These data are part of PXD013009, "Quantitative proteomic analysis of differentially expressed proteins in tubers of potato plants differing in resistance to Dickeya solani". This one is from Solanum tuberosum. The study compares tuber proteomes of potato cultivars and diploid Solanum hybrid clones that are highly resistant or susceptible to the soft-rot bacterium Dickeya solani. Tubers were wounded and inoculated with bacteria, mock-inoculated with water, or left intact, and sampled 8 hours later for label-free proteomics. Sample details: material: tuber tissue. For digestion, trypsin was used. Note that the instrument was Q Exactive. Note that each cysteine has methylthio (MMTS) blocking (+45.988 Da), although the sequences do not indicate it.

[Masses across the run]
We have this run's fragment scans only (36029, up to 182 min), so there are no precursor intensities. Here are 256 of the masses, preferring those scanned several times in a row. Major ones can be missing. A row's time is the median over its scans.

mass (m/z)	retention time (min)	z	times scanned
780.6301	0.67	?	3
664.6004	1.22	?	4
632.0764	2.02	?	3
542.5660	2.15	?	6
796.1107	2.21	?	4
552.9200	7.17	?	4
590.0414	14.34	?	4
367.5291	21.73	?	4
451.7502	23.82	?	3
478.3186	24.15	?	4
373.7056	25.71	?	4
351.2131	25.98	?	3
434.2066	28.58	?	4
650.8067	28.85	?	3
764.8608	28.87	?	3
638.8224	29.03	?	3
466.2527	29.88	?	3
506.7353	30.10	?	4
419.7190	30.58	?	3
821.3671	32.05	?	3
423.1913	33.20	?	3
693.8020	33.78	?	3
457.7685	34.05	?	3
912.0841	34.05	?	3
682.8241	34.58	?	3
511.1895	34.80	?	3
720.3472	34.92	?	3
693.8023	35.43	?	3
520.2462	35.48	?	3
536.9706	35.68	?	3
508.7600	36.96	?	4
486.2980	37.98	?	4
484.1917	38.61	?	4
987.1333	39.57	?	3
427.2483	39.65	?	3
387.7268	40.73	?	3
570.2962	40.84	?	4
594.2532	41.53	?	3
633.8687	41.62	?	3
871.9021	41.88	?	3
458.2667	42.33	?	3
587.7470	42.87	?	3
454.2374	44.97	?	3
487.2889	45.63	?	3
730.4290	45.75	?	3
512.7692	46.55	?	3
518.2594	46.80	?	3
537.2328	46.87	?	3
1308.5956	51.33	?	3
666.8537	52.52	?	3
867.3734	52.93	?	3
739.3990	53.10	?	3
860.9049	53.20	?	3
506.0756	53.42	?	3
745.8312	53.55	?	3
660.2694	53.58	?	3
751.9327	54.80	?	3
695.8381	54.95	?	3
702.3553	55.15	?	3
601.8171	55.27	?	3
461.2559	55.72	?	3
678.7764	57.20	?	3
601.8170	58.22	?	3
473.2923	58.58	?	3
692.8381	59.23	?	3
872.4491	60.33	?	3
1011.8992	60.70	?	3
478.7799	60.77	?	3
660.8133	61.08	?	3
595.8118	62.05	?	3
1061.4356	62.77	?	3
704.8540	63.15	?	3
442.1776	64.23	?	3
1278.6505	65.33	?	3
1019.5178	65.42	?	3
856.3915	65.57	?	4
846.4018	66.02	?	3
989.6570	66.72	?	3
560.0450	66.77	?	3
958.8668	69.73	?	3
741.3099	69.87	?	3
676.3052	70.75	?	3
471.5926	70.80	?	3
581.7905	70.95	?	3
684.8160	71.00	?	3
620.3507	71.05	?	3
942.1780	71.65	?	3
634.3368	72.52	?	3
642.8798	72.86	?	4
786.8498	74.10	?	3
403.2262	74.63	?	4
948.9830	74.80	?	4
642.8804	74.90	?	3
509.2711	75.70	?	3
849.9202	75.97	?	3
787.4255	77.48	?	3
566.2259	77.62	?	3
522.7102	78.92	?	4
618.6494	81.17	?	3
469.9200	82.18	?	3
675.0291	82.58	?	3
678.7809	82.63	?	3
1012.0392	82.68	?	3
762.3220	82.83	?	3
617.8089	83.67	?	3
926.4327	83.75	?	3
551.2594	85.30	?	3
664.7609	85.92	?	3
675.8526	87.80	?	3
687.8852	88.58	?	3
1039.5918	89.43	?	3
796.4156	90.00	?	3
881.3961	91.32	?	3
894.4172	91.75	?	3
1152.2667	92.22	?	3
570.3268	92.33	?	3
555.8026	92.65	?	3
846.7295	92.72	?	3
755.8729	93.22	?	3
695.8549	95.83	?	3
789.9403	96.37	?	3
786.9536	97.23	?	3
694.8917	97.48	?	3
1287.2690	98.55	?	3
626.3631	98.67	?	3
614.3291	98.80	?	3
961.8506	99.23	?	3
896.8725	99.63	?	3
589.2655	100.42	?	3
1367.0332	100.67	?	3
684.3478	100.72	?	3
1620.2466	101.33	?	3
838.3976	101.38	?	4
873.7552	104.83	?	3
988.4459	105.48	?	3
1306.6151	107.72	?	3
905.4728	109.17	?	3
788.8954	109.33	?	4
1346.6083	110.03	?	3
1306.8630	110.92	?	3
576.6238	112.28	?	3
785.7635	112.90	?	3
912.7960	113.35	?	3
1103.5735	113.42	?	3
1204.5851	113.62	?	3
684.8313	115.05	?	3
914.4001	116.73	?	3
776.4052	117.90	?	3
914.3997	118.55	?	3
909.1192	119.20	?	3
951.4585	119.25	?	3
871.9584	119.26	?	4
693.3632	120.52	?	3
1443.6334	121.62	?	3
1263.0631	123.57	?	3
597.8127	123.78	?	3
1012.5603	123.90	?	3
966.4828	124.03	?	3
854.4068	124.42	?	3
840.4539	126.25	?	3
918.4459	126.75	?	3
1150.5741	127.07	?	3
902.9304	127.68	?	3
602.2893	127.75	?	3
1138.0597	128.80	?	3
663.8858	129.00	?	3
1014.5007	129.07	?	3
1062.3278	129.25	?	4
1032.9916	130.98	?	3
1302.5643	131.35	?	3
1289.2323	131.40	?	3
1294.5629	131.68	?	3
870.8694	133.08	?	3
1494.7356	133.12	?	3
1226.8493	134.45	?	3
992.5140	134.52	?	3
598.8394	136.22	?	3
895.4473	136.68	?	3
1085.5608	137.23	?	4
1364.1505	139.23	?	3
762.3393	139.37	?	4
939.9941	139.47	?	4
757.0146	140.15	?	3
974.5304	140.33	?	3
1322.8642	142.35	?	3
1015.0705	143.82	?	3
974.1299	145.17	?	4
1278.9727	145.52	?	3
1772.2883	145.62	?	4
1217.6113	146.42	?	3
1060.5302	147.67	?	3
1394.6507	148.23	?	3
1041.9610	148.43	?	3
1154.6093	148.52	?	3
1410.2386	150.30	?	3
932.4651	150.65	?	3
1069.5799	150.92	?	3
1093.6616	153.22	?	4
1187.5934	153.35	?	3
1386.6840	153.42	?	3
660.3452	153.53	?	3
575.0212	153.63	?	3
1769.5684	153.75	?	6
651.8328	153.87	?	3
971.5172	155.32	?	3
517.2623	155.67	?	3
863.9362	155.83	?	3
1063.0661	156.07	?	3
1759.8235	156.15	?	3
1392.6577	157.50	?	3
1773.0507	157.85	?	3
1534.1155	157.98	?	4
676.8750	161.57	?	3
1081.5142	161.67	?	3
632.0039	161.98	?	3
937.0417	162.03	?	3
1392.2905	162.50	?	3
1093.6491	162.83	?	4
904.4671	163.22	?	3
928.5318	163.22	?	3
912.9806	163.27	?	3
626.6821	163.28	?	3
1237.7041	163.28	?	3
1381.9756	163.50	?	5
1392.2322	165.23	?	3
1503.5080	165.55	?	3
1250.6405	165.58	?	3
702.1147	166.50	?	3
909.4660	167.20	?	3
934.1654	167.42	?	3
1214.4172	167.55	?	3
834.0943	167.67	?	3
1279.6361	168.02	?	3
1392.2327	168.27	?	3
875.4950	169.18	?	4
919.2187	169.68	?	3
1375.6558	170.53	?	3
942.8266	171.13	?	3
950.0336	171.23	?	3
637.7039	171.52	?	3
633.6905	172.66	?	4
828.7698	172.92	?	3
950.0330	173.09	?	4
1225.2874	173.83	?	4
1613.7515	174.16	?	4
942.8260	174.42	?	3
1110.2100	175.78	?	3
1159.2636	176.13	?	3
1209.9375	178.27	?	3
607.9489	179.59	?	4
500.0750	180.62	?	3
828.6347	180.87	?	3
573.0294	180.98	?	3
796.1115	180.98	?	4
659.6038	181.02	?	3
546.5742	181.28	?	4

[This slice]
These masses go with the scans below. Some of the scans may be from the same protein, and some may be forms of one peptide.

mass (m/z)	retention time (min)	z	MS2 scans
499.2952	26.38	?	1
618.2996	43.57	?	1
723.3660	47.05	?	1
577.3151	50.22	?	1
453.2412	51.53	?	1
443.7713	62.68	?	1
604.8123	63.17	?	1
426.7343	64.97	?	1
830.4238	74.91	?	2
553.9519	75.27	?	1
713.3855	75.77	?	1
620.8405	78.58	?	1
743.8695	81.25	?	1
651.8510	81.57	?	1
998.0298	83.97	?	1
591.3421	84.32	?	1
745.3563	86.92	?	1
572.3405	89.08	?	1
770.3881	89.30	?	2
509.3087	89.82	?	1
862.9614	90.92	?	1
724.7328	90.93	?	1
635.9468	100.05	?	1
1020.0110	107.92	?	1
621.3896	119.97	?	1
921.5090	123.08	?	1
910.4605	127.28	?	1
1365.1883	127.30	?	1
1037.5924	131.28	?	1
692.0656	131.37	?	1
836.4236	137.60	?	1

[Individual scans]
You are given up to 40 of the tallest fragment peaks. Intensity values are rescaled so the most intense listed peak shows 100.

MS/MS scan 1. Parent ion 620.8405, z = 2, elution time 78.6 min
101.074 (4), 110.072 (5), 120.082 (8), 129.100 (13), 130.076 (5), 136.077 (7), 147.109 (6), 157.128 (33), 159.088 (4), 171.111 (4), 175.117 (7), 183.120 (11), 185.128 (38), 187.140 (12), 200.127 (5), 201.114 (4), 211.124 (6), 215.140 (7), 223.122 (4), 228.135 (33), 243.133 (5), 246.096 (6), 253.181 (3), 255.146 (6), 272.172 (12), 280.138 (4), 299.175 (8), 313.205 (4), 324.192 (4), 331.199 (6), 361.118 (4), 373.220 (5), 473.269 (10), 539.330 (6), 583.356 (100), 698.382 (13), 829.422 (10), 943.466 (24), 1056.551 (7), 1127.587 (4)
Match: IAINMDPITPR (prob. 0.99)
Fragment annotation: 175.117 y1, 185.128 b2, 215.140 internal IT, 228.135 internal IN, 255.146 y2-NH3, 272.172 y2, 361.118 internal NMD, 373.220 y3, 583.356 y5, 698.382 y6, 829.422 y7, 943.466 y8, 1056.551 y9, 1127.587 y10

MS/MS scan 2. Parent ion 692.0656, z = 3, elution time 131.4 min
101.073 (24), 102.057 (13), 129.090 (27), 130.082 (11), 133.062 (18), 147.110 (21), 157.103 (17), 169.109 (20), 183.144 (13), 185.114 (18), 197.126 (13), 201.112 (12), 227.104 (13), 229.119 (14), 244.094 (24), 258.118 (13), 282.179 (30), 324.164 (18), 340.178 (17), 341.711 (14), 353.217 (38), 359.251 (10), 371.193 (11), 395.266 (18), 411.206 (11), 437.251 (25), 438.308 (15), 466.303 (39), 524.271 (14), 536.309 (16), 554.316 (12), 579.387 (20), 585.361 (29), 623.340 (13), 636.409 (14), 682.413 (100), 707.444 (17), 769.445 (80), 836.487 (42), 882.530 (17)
Match: APIAILGAEIDQLSPPELVK (prob. 0.99)
Fragment annotation: 102.057 Imm-E, 147.110 y1, 227.104 internal PE, 229.119 internal ID, 244.094 internal DQ, 282.179 b3, 341.711 y6++, 353.217 b4, 371.193 internal LGAE, 395.266 internal PIAI, 438.308 a5, 466.303 b5, 536.309 internal PPELV, 579.387 b6, 585.361 y5, 636.409 b7, 682.413 y6, 707.444 b8, 769.445 y7, 836.487 b9, 882.530 y8

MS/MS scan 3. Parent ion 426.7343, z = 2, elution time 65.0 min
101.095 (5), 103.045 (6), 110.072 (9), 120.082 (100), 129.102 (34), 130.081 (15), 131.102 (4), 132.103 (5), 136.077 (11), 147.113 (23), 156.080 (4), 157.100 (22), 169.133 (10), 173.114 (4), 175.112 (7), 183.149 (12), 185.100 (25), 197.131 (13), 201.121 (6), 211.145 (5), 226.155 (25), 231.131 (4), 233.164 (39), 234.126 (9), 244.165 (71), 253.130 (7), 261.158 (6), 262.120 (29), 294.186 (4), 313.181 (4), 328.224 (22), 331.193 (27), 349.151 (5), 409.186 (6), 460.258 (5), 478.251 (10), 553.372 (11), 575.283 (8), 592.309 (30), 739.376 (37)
Match: IFNFSPK (prob. 0.90)
Fragment annotation: 120.082 Imm-F, 129.102 y1-H2O, 147.113 y1, 226.155 y2-H2O, 233.164 a2, 244.165 y2, 261.158 b2, 262.120 internal FN, 349.151 internal NFS, 409.186 internal FNF, 460.258 y4-H2O, 575.283 y5-NH3, 592.309 y5, 739.376 y6

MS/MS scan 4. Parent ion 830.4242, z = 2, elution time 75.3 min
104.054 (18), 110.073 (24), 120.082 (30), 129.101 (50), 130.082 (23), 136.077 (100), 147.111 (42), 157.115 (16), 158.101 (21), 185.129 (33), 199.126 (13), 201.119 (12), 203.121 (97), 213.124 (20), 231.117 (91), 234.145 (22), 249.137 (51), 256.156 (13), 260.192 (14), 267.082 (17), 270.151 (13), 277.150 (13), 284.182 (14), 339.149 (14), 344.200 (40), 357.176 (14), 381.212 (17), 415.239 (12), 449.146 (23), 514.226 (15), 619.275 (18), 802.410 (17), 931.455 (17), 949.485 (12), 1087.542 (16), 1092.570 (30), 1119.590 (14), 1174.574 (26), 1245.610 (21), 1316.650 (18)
Match: MVLAASGVEHEEFLK (prob. 0.99)
Fragment annotation: 104.054 Imm-M, 110.073 Imm-H, 120.082 Imm-F, 129.101 y1-H2O, 147.111 y1, 185.129 internal LA, 203.121 a2, 231.117 b2, 260.192 y2, 344.200 b3, 415.239 b4, 802.410 y6, 931.455 y7, 1087.542 y9, 1174.574 y10, 1245.610 y11, 1316.650 y12

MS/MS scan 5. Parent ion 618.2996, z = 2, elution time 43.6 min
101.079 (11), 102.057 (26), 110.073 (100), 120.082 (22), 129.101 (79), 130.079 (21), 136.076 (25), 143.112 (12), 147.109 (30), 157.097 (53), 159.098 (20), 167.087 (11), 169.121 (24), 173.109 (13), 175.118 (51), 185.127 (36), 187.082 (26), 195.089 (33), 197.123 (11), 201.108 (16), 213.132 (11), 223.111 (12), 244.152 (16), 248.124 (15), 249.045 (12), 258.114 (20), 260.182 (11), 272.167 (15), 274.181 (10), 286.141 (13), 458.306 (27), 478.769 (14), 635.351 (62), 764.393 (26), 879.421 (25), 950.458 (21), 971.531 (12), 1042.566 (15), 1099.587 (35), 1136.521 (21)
Match: VGEADEPSIYR (prob. 0.99)
Fragment annotation: 129.101 a2, 136.076 Imm-Y, 157.097 b2, 175.118 y1, 286.141 b3, 635.351 y5, 764.393 y6, 879.421 y7, 950.458 y8, 1136.521 y10
Probably co-isolated: HGANNGLDIAVR, 2+, precursor 618.83. Ions: 195.089 b2, 458.306 y4, 971.531 y9, 1042.566 y10, 1099.587 y11

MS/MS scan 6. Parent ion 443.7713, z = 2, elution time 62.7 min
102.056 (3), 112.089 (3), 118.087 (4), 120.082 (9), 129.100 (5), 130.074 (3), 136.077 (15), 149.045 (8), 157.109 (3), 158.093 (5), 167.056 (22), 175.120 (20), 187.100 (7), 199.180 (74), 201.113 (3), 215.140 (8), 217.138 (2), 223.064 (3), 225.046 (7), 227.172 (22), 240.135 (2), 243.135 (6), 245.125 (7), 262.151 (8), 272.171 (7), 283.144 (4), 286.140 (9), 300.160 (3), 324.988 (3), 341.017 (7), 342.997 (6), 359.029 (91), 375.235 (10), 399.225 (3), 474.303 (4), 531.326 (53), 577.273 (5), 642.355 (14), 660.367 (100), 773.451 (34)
Match: ILEGVLSR (prob. 0.99)
Fragment annotation: 102.056 Imm-E, 157.109 y1-H2O, 158.093 y1-NH3, 175.120 y1, 199.180 a2, 215.140 internal LE-CO, 227.172 b2, 243.135 internal LE, 245.125 y2-NH3, 262.151 y2, 286.140 internal EGV, 375.235 y3, 399.225 internal LEGV, 474.303 y4, 531.326 y5, 642.355 y6-H2O, 660.367 y6, 773.451 y7

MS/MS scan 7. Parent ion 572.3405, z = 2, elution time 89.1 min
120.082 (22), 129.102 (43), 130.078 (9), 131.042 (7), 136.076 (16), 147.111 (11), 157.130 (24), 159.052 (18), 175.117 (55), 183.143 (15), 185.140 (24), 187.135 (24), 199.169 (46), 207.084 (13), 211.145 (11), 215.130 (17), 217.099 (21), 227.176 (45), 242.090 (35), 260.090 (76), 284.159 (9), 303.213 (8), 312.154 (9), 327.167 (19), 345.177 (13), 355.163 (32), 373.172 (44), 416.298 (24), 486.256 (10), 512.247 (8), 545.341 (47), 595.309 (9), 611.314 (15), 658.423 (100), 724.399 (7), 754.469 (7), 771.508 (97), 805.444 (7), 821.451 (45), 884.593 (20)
Match: VESGLIELRK (prob. 0.98)
Fragment annotation: 129.102 y1-H2O, 147.111 y1, 303.213 y2, 345.177 a4, 355.163 b4-H2O, 373.172 b4, 416.298 y3, 486.256 b5, 545.341 y4, 658.423 y5, 771.508 y6

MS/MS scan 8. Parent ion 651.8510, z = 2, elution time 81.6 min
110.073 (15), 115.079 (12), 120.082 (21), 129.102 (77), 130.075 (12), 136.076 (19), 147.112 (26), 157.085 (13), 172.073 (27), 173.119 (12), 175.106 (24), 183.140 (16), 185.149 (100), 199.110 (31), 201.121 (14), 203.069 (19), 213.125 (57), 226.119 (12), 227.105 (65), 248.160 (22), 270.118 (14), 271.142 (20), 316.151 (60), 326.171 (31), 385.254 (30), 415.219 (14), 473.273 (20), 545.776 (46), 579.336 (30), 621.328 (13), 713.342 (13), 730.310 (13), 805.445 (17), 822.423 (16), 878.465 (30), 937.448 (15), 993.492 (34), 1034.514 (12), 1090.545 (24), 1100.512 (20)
Match: VLPDGSLMEITK (prob. 0.99)
Fragment annotation: 129.102 y1-H2O, 147.112 y1, 248.160 y2, 545.776 y10++, 621.328 y5, 878.465 y8, 993.492 y9, 1090.545 y10

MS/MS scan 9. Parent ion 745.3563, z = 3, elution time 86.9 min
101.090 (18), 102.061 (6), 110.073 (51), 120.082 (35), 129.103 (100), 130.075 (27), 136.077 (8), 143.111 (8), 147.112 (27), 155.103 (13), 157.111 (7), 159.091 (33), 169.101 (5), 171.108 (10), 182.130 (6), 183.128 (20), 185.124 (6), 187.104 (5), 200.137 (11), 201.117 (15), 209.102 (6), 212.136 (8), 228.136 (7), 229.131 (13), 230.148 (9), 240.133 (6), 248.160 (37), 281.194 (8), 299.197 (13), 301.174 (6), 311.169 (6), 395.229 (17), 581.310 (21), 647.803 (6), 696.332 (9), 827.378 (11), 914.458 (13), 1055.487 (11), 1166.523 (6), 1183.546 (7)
Match: KAVQSAEEAHQDMLDWFTK (prob. 0.99)
Fragment annotation: 110.073 Imm-H, 120.082 Imm-F, 129.103 y1-H2O, 147.112 y1, 159.091 Imm-W, 182.130 b2-H2O, 200.137 b2, 209.102 internal AH, 230.148 y2-H2O, 248.160 y2, 281.194 b3-H2O, 395.229 y3, 581.310 y4, 647.803 b12++, 696.332 y5, 827.378 b15++, 914.458 b9, 1055.487 y8, 1166.523 y9-NH3, 1183.546 y9

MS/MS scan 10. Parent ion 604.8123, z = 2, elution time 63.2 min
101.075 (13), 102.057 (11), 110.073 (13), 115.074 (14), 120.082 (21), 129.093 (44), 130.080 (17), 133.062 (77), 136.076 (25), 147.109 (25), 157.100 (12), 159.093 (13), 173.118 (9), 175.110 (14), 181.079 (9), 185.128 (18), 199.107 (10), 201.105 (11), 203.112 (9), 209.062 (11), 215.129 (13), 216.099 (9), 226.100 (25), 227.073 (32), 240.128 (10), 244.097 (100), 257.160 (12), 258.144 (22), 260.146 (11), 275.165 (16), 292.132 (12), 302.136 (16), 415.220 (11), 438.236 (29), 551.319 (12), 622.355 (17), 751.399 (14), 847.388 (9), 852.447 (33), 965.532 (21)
Match: DQLTEALYQK (prob. 0.99)
Fragment annotation: 136.076 Imm-Y, 216.099 a2, 257.160 y2-H2O, 258.144 y2-NH3, 302.136 internal TEA, 415.220 internal LTEA, 438.236 y3, 551.319 y4, 622.355 y5, 751.399 y6, 852.447 y7, 965.532 y8

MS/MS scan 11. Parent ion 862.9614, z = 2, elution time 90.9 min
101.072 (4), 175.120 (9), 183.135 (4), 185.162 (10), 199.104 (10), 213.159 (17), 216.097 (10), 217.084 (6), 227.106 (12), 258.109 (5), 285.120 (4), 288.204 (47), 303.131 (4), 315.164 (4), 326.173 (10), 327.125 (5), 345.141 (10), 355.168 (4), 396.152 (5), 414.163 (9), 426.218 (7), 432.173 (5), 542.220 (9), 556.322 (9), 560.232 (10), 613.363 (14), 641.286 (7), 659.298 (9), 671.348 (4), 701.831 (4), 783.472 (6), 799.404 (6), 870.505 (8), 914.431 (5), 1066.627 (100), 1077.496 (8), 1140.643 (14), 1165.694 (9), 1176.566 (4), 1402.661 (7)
Match: SGASEQVPVSGLPIDLR (prob. 0.99)
Fragment annotation: 101.072 Imm-Q, 175.120 y1, 216.097 b3, 217.084 internal SE, 258.109 internal EQ, 285.120 b4-H2O, 288.204 y2, 303.131 b4, 326.173 internal PID, 345.141 internal SEQ, 414.163 b5-H2O, 432.173 b5, 542.220 b6-H2O, 560.232 b6, 613.363 y5, 641.286 b7-H2O, 659.298 b7, 783.472 y7, 870.505 y8, 1066.627 y10, 1165.694 y11

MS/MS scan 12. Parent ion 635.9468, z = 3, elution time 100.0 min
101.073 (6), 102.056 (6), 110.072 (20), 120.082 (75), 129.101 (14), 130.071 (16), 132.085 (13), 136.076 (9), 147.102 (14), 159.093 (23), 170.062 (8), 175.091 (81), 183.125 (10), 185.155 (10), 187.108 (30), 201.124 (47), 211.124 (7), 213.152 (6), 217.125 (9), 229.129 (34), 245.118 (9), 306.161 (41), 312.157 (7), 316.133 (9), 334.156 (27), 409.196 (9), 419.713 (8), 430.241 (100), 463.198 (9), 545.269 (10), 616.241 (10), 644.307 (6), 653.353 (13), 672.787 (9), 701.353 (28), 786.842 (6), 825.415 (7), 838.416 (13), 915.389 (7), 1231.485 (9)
Match: FWEVICDEHGVDPTGR (prob. 0.99)
Fragment annotation: 102.056 Imm-E, 110.072 Imm-H, 120.082 Imm-F, 159.093 Imm-W, 306.161 a2, 312.157 internal VDP, 334.156 b2, 419.713 y8++, 430.241 y4, 463.198 b3, 545.269 y5, 616.241 y11++, 672.787 y12++, 701.353 y7, 786.842 y14++, 838.416 y8, 1231.485 y11

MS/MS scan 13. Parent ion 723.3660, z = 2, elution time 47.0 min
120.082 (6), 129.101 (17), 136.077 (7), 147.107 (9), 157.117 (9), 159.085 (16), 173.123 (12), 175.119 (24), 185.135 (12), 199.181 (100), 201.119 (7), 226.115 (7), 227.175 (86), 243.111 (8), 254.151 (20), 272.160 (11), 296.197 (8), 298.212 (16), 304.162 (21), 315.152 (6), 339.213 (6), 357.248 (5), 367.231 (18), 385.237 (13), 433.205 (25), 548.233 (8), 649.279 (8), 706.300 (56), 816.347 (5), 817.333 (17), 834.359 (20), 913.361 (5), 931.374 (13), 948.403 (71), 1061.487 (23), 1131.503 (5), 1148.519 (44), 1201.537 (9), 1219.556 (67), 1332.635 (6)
Match: ILASLNQGTDEER (prob. 0.99)
Fragment annotation: 175.119 y1, 199.181 a2, 227.175 b2, 243.111 internal NQ, 254.151 internal LAS-H2O, 272.160 internal LAS, 298.212 b3, 304.162 y2, 367.231 b4-H2O, 433.205 y3, 548.233 y4, 649.279 y5, 706.300 y6, 816.347 y7-H2O, 817.333 y7-NH3, 834.359 y7, 931.374 y8-NH3, 948.403 y8, 1061.487 y9, 1148.519 y10, 1201.537 y11-H2O, 1219.556 y11, 1332.635 y12

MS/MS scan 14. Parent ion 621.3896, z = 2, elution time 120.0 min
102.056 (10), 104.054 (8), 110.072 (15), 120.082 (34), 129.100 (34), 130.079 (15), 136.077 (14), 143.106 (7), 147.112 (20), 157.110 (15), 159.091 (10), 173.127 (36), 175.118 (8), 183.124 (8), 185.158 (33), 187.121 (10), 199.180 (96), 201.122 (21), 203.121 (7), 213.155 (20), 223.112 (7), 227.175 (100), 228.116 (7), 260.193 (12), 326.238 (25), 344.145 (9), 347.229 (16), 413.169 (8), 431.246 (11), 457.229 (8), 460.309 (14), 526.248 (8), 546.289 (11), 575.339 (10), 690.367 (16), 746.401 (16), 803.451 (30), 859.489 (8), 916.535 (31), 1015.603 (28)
Match: ILVLLDDLSIK (prob. 0.99)
Fragment annotation: 147.112 y1, 173.127 internal LS-CO, 199.180 a2, 201.122 internal LS, 227.175 b2, 260.193 y2, 344.145 internal LDD, 347.229 y3, 457.229 internal LLDD, 460.309 y4, 575.339 y5, 690.367 y6, 803.451 y7, 916.535 y8, 1015.603 y9

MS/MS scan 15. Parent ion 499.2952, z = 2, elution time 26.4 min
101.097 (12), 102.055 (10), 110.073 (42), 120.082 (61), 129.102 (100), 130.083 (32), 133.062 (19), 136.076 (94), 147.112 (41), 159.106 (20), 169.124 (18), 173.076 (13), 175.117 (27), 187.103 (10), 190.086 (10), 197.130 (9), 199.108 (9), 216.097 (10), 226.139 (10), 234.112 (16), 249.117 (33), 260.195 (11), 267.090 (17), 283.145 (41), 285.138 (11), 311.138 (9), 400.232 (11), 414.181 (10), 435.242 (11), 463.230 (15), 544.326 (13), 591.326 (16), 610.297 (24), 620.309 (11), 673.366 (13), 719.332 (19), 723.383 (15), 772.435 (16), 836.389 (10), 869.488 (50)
Match: KPVEHFLK (prob. 0.99)
Fragment annotation: 102.055 Imm-E, 110.073 Imm-H, 120.082 Imm-F, 129.102 y1-H2O, 147.112 y1, 260.195 y2, 435.242 y7++, 463.230 internal PVEH, 544.326 y4, 591.326 b5, 610.297 internal PVEHF, 673.366 y5, 723.383 internal PVEHFL, 772.435 y6, 869.488 y7

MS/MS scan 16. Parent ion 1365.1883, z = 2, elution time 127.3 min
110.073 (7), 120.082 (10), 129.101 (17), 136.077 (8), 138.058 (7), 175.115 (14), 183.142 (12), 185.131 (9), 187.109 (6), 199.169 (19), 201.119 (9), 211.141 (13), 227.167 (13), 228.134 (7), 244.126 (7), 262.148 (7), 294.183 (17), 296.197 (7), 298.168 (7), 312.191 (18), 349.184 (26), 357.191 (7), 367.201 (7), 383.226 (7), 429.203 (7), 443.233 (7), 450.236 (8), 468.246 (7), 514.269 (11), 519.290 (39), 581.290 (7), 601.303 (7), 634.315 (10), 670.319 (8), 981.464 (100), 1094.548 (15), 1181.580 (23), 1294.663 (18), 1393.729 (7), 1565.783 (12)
Match: LISSPLTMASYGDVLSLPSYDAVSSR (prob. 0.90)
Fragment annotation: 136.077 Imm-Y, 187.109 internal VS, 262.148 y2, 294.183 internal PLT-H2O, 296.197 b3-H2O, 312.191 internal PLT, 349.184 y3, 383.226 b4-H2O, 443.233 internal PLTM, 514.269 internal PLTMA, 519.290 y5, 601.303 internal PLTMAS, 634.315 y6, 981.464 y9, 1094.548 y10, 1181.580 y11, 1294.663 y12, 1393.729 y13, 1565.783 y15

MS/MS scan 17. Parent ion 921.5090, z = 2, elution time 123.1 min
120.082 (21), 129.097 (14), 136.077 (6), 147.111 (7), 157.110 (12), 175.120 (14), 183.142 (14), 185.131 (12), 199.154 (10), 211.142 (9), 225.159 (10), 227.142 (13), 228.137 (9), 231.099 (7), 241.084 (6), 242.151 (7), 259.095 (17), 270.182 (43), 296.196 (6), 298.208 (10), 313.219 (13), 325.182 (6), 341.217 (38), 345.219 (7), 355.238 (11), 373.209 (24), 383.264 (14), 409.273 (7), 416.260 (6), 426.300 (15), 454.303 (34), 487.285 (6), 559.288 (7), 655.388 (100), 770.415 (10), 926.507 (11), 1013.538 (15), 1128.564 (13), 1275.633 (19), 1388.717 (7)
Match: GVIIAIFDSGVDPAAAGLR (prob. 0.99)
Fragment annotation: 120.082 Imm-F, 157.110 y1-H2O, 175.120 y1, 242.151 internal AGL, 270.182 b3, 383.264 b4, 416.260 y4, 454.303 b5, 655.388 y7, 770.415 y8, 926.507 y10, 1013.538 y11, 1128.564 y12, 1275.633 y13, 1388.717 y14

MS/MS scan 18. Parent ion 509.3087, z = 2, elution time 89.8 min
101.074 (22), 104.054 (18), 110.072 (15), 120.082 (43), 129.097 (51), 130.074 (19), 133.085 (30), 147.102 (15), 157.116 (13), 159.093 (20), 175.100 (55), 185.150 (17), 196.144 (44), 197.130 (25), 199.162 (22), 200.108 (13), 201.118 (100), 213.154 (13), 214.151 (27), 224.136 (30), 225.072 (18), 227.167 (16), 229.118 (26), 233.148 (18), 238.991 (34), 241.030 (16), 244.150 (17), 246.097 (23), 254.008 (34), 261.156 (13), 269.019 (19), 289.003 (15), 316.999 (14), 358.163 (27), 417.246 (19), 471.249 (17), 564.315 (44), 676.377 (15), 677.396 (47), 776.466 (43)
Match: QLVLFIER (prob. 0.98)
Fragment annotation: 120.082 Imm-F, 214.151 a2, 224.136 b2-H2O, 417.246 y3, 564.315 y4, 677.396 y5, 776.466 y6

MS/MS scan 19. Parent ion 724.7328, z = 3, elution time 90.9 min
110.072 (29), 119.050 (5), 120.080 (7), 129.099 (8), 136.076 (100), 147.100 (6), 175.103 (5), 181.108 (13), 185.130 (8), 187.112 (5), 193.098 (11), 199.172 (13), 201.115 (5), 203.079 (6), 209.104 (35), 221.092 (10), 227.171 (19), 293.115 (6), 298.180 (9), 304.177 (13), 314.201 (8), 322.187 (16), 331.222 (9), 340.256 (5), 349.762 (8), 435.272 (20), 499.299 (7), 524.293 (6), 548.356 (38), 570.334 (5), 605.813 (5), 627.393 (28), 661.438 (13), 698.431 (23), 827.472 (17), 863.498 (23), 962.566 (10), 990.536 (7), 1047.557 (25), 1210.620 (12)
Match: HAILLISDVYGYEAPNLRK (prob. 0.99)
Fragment annotation: 110.072 Imm-H, 136.076 Imm-Y, 181.108 a2, 185.130 internal AI, 193.098 internal YG-CO, 209.104 b2, 221.092 internal YG, 293.115 internal YE, 304.177 b3-H2O, 314.201 y5++, 322.187 b3, 331.222 b6++, 435.272 b4, 548.356 b5, 605.813 y10++, 627.393 y5, 661.438 b6, 698.431 y6, 827.472 y7, 863.498 b8, 962.566 b9, 990.536 y8, 1047.557 y9, 1210.620 y10

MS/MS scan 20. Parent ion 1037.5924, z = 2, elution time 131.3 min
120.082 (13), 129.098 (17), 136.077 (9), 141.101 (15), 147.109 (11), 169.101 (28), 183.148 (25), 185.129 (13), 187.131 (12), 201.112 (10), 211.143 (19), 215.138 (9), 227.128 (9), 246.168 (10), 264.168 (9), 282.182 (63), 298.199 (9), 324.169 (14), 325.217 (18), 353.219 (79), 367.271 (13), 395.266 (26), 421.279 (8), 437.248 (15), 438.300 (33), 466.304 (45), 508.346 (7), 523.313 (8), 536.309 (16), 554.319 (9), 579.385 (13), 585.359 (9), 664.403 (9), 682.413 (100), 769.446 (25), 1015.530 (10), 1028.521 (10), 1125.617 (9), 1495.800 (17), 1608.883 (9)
The same neutral mass as scan 2, at another charge and at about the same time. Shared peaks include that scan's b3, b4, b5, b6, y5, y6 and y7.
Match: APIAILGAEIDQLSPPELVK (prob. 0.90)
Fragment annotation: 141.101 a2, 183.148 internal PI-CO, 185.129 internal IA, 211.143 internal PI, 264.168 b3-H2O, 282.182 b3, 353.219 b4, 395.266 internal PIAI, 466.304 b5, 508.346 internal PIAIL, 536.309 internal PPELV, 579.385 b6, 585.359 y5, 664.403 y6-H2O, 682.413 y6, 769.446 y7, 1125.617 y10, 1495.800 y14, 1608.883 y15

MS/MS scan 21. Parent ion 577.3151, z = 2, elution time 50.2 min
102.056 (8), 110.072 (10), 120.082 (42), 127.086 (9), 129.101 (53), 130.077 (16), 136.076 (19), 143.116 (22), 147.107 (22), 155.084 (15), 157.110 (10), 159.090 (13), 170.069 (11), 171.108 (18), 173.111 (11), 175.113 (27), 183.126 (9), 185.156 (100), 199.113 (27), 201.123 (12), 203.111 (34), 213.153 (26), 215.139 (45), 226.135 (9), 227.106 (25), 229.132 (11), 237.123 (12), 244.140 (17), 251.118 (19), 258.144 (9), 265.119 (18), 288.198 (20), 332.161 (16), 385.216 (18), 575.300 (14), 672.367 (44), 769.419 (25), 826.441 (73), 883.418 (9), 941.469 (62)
Match: VLDGPPGITER (prob. 0.90)
Fragment annotation: 102.056 Imm-E, 157.110 y1-H2O, 385.216 y7++, 672.367 y6, 769.419 y7, 826.441 y8, 941.469 y9

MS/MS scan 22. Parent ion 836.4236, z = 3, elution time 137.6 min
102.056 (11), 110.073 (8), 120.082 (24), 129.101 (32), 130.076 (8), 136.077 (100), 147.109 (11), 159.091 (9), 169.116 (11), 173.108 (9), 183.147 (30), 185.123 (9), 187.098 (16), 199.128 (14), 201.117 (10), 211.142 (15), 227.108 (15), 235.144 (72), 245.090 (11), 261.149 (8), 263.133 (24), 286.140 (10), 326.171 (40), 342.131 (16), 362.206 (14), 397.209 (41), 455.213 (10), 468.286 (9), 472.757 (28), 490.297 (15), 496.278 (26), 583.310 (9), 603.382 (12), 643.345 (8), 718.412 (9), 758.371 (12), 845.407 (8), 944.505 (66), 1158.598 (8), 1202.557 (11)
Match: VYPLDAVFDSLEDVPEDIKTNK (prob. 0.90)
Fragment annotation: 102.056 Imm-E, 120.082 Imm-F, 129.101 y1-H2O, 136.077 Imm-Y, 235.144 a2, 286.140 internal DAV, 326.171 internal PLD, 342.131 internal PED, 362.206 y3, 397.209 internal PLDA, 455.213 internal PEDI, 472.757 y8++, 490.297 y4, 496.278 internal PLDAV, 583.310 internal PEDIK, 603.382 y5, 643.345 internal PLDAVF, 718.412 y6, 944.505 y8, 1158.598 y10

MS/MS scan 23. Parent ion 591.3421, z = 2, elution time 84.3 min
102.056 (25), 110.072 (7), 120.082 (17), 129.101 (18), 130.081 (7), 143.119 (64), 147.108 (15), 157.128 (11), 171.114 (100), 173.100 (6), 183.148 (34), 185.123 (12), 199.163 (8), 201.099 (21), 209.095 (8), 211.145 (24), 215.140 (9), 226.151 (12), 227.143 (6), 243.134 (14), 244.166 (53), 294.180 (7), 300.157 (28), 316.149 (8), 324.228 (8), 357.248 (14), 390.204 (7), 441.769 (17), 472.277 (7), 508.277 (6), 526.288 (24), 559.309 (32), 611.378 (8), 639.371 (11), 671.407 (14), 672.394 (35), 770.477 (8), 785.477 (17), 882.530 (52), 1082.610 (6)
Match: VAEPLLSDLPK (prob. 0.99)
Fragment annotation: 102.056 Imm-E, 129.101 y1-H2O, 143.119 a2, 171.114 b2, 183.148 internal PL-CO, 211.145 internal PL, 244.166 y2, 300.157 b3, 316.149 internal LSD, 324.228 internal PLL, 357.248 y3, 441.769 y8++, 472.277 y4, 526.288 internal PLLSD, 559.309 y5, 639.371 internal PLLSDL, 672.394 y6, 785.477 y7, 882.530 y8, 1082.610 y10

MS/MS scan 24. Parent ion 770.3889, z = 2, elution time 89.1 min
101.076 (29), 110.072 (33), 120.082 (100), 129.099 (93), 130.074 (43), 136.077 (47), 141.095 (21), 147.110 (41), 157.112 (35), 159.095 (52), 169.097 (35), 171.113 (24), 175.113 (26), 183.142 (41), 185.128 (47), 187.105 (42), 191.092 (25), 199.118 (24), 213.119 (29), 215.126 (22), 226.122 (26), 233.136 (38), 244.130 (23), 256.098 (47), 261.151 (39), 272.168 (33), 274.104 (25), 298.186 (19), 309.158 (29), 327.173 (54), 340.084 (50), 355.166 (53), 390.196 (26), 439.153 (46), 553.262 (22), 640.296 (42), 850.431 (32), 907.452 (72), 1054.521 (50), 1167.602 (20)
Match: EGSVLFGPISYEGGK (prob. 0.99)
Fragment annotation: 120.082 Imm-F, 136.077 Imm-Y, 187.105 y2-NH3, 244.130 y3-NH3, 274.104 b3, 355.166 b4-H2O, 390.196 y4, 553.262 y5, 640.296 y6, 850.431 y8, 907.452 y9, 1054.521 y10, 1167.602 y11

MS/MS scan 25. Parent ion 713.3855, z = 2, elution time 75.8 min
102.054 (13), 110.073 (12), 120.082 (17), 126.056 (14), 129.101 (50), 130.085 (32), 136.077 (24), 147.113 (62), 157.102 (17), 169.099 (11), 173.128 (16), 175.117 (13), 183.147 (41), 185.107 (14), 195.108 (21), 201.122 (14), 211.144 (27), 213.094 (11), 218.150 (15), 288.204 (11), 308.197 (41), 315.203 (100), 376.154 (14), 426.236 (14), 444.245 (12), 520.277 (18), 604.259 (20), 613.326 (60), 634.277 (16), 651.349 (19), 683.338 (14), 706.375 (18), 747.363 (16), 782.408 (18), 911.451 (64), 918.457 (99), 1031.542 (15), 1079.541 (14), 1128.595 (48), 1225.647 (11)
Match: LSPPLPDYVEPAK (prob. 0.99)
Fragment annotation: 102.054 Imm-E, 129.101 y1-H2O, 130.085 y1-NH3, 136.077 Imm-Y, 147.113 y1, 169.099 internal PA, 173.128 a2, 201.122 b2, 211.144 internal PL, 218.150 y2, 308.197 internal PPL, 315.203 y3, 426.236 y4-H2O, 444.245 y4, 520.277 internal PPLPD, 604.259 internal PDYVE, 613.326 y11++, 683.338 internal PPLPDY, 706.375 y6, 918.457 y8, 1031.542 y9, 1128.595 y10, 1225.647 y11

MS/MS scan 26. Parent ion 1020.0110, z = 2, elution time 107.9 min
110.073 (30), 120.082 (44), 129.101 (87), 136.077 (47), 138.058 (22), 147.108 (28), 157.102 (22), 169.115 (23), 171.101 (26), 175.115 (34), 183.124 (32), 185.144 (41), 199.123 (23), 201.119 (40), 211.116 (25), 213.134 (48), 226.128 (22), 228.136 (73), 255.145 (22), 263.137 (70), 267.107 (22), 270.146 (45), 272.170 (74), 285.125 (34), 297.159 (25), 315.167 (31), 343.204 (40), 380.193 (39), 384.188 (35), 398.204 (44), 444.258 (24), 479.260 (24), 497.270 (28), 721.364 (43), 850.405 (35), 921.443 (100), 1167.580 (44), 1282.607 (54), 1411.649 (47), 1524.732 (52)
Match: LNSTVLEDFVAENYTAPR (prob. 0.99)
Fragment annotation: 120.082 Imm-F, 136.077 Imm-Y, 228.136 b2, 255.145 y2-NH3, 270.146 internal TAP, 272.170 y2, 297.159 b3-H2O, 315.167 b3, 398.204 b4-H2O, 444.258 y4, 497.270 b5-H2O, 721.364 y6, 850.405 y7, 921.443 y8, 1167.580 y10, 1282.607 y11, 1411.649 y12, 1524.732 y13

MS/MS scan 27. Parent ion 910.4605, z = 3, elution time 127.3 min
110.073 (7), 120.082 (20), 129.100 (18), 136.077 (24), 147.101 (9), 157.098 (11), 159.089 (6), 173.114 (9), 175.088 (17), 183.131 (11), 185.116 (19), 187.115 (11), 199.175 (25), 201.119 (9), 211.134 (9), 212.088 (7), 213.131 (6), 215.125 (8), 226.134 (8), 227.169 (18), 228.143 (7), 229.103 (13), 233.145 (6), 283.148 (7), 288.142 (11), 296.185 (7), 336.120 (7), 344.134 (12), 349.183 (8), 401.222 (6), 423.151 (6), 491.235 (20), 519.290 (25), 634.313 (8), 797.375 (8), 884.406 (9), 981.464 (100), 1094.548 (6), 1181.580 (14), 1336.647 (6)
The same neutral mass as scan 16, at another charge and at about the same time. Recurring here: scan 16's y3, y5, y6, y9, y10 and y11.
Match: LISSPLTMASYGDVLSLPSYDAVSSR (prob. 0.90)
Fragment annotation: 136.077 Imm-Y, 336.120 internal YGD, 349.183 y3, 423.151 internal SYGD, 491.235 y9++, 519.290 y5, 634.313 y6, 797.375 y7, 884.406 y8, 981.464 y9, 1094.548 y10, 1181.580 y11, 1336.647 b13

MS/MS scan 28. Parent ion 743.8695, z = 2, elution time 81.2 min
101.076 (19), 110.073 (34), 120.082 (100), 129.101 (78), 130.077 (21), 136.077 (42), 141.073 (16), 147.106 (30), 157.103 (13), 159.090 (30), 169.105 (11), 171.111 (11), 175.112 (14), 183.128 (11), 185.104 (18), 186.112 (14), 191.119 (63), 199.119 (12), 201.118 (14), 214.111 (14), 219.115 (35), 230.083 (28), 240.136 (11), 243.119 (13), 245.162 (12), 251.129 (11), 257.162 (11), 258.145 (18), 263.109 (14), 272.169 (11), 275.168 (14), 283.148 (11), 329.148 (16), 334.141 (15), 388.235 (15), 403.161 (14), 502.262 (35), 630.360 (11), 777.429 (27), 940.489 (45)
Match: AFDNVYFQNLQK (prob. 0.99)
Fragment annotation: 120.082 Imm-F, 136.077 Imm-Y, 191.119 a2, 219.115 b2, 257.162 y2-H2O, 258.145 y2-NH3, 275.168 y2, 329.148 internal DNV, 334.141 b3, 630.360 y5, 777.429 y6, 940.489 y7

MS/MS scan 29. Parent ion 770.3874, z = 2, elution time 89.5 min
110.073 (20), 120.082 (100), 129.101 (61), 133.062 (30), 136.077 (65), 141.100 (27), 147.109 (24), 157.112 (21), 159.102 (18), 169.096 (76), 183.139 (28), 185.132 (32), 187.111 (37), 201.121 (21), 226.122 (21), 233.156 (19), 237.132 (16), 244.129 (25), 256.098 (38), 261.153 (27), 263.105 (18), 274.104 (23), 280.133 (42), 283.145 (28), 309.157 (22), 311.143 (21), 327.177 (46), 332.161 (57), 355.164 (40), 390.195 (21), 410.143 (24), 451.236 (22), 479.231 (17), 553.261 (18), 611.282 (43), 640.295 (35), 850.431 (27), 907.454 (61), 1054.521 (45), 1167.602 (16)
Same precursor as scan 24 and at about the same time. Recurring here: that scan's b3, y4, y5, y6, y8, y9, y10 and y11.
Match: EGSVLFGPISYEGGK (prob. 0.99)
Fragment annotation: 120.082 Imm-F, 129.101 y1-H2O, 136.077 Imm-Y, 244.129 y3-NH3, 261.153 y3, 274.104 b3, 355.164 b4-H2O, 390.195 y4, 553.261 y5, 640.295 y6, 850.431 y8, 907.454 y9, 1054.521 y10, 1167.602 y11

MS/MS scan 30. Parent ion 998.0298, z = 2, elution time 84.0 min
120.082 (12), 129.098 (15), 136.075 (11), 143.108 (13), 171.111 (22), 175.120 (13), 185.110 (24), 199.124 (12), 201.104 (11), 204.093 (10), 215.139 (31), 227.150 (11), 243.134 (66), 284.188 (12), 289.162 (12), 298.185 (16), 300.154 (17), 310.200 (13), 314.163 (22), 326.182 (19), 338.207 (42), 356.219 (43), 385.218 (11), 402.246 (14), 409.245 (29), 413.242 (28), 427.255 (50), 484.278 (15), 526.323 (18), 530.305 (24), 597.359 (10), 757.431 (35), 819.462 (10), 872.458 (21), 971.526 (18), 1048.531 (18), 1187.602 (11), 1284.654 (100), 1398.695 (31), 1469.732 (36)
Match: ELIAVANPSEVDQVQLNR (prob. 0.99)
Fragment annotation: 171.111 internal AV, 175.120 y1, 215.139 a2, 243.134 b2, 289.162 y2, 338.207 b3-H2O, 356.219 b3, 385.218 y3-NH3, 402.246 y3, 409.245 b4-H2O, 427.255 b4, 526.323 b5, 530.305 y4, 597.359 b6, 757.431 y6, 872.458 y7, 971.526 y8, 1187.602 y10, 1284.654 y11, 1398.695 y12, 1469.732 y13

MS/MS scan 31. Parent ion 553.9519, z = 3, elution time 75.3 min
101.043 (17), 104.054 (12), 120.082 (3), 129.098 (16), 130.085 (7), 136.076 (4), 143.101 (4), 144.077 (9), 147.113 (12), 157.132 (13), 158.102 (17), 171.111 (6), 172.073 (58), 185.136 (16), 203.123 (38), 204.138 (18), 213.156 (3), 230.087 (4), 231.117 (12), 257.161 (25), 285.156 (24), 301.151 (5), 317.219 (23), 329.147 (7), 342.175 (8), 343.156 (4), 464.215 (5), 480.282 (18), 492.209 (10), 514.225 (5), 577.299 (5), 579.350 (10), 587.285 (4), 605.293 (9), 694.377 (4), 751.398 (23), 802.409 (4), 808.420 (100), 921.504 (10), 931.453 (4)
The same neutral mass as scan 4, at another charge and at about the same time. Recurring here: scan 4's b2, y1, y6 and y7.
Match: MVLAASGVEHEEFLK (prob. 0.90)
Fragment annotation: 104.054 Imm-M, 120.082 Imm-F, 130.085 y1-NH3, 147.113 y1, 203.123 a2, 204.138 y3++, 231.117 b2, 802.409 y6, 931.453 y7

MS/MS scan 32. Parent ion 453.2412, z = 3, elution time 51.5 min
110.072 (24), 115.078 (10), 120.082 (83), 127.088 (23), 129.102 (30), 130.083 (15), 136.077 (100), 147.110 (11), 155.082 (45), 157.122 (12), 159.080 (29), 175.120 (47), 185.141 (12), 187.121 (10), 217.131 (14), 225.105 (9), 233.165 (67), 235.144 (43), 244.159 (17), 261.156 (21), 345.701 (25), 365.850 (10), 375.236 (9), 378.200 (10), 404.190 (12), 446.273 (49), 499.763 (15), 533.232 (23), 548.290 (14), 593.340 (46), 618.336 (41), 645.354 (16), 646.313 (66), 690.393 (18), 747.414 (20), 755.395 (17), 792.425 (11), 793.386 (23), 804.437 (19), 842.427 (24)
Match: VYPGVSHGWTVR (prob. 0.90)
Fragment annotation: 110.072 Imm-H, 136.077 Imm-Y, 175.120 y1, 235.144 a2, 375.236 y3, 378.200 y6++, 499.763 y9++, 548.290 y10++, 618.336 y5, 755.395 y6, 842.427 y7

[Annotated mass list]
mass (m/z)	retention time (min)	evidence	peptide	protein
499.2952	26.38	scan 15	KPVEHFLK	Mitochondrial-processing peptidase subunit alpha (M0ZHB0)
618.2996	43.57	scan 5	VGEADEPSIYR	Dolichyl-diphosphooligosaccharide--protein glycosyltransferase 48 kDa subunit (A0ABQ7WVI6)
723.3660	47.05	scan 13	ILASLNQGTDEER	tripeptidyl-peptidase II (A0ABQ7WHY8)
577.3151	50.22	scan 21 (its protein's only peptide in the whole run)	VLDGPPGITER	K Homology domain-containing protein (A0ABQ7WUS8) (rests on one peptide)
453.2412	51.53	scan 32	VYPGVSHGWTVR	Dienelactone hydrolase domain-containing protein (A0ABQ7U0D9)
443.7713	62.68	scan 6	ILEGVLSR	tripeptidyl-peptidase II (A0ABQ7WHY8)
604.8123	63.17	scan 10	DQLTEALYQK	tripeptidyl-peptidase II (A0ABQ7WHY8)
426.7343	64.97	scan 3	IFNFSPK	prx2
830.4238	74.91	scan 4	MVLAASGVEHEEFLK	Mitochondrial-processing peptidase subunit alpha (M0ZHB0)
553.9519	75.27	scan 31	MVLAASGVEHEEFLK	Mitochondrial-processing peptidase subunit alpha (M0ZHB0)
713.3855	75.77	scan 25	LSPPLPDYVEPAK	Mitochondrial-processing peptidase subunit alpha (M0ZHB0)
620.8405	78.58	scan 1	IAINMDPITPR	prx2
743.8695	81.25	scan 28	AFDNVYFQNLQK	prx2
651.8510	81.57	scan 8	VLPDGSLMEITK	a variant or close relative of Enoyl-[acyl-carrier-protein] reductase (NADH) (A0ABQ7WGJ1)
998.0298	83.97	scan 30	ELIAVANPSEVDQVQLNR	Mitochondrial-processing peptidase subunit alpha (M0ZHB0)
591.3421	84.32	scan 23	VAEPLLSDLPK	Mitochondrial-processing peptidase subunit alpha (M0ZHB0)
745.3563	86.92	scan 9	KAVQSAEEAHQDMLDWFTK	Dienelactone hydrolase domain-containing protein (A0ABQ7U0D9)
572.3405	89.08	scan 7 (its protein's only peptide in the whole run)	VESGLIELRK	Disease resistance protein (M1CEK5) (rests on one peptide)
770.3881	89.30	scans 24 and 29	EGSVLFGPISYEGGK	tripeptidyl-peptidase II (A0ABQ7WHY8)
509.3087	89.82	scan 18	QLVLFIER	tripeptidyl-peptidase II (A0ABQ7WHY8)
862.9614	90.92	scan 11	SGASEQVPVSGLPIDLR	Enoyl-[acyl-carrier-protein] reductase (NADH) (A0ABQ7WGJ1)
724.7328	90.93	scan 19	HAILLISDVYGYEAPNLRK	Dienelactone hydrolase domain-containing protein (A0ABQ7U0D9)
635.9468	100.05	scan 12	FWEVICDEHGVDPTGR	TUBB1 (or a close relative)
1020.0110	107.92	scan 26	LNSTVLEDFVAENYTAPR	Mitochondrial-processing peptidase subunit alpha (M0ZHB0)
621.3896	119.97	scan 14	ILVLLDDLSIK	Dolichyl-diphosphooligosaccharide--protein glycosyltransferase 48 kDa subunit (A0ABQ7WVI6)
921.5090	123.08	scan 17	GVIIAIFDSGVDPAAAGLR	tripeptidyl-peptidase II (A0ABQ7WHY8)
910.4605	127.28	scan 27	LISSPLTMASYGDVLSLPSYDAVSSR	Mitochondrial-processing peptidase subunit alpha (M0ZHB0)
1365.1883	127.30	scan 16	LISSPLTMASYGDVLSLPSYDAVSSR	Mitochondrial-processing peptidase subunit alpha (M0ZHB0)
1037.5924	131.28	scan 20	APIAILGAEIDQLSPPELVK	Dienelactone hydrolase domain-containing protein (A0ABQ7U0D9)
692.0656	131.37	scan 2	APIAILGAEIDQLSPPELVK	Dienelactone hydrolase domain-containing protein (A0ABQ7U0D9)
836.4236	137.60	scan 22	VYPLDAVFDSLEDVPEDIKTNK	a variant or close relative of Enoyl-[acyl-carrier-protein] reductase (NADH) (A0ABQ7WGJ1)

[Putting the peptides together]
- Scans 1, 3 and 28: 3 peptides of Peroxidase (prx2, Q948Z3). These scans cover residues 213-219 and 246-268 of its 331 residues.
- Scans 2, 9, 19, 20 and 32: 4 peptides of Dienelactone hydrolase domain-containing protein (KY290_038449, A0ABQ7U0D9). These scans cover residues 40-58, 163-182, 200-211 and 218-236 of its 239 residues.
- Scans 4, 15, 16, 23, 25, 26, 27, 30 and 31: 7 peptides of Mitochondrial-processing peptidase subunit alpha (M0ZHB0). These scans cover residues 62-74, 237-280, 400-417, 451-458 and 475-500 of its 504 residues.
- Scans 5 and 14: 2 peptides of Dolichyl-diphosphooligosaccharide--protein glycosyltransferase 48 kDa subunit (KY290_004329, A0ABQ7WVI6). These scans cover residues 30-40 and 299-309 of its 716 residues.
- Scans 6, 10, 13, 17, 18, 24 and 29: 6 peptides of tripeptidyl-peptidase II (KY290_006768, A0ABQ7WHY8). These scans cover residues 52-70, 943-950, 1005-1019, 1068-1080, 1104-1111 and 1167-1176 of its 1287 residues.
- Scans 8, 11 and 22: 3 peptides of Enoyl-[acyl-carrier-protein] reductase (NADH) (KY290_006285, A0ABQ7WGJ1) or of its close relatives.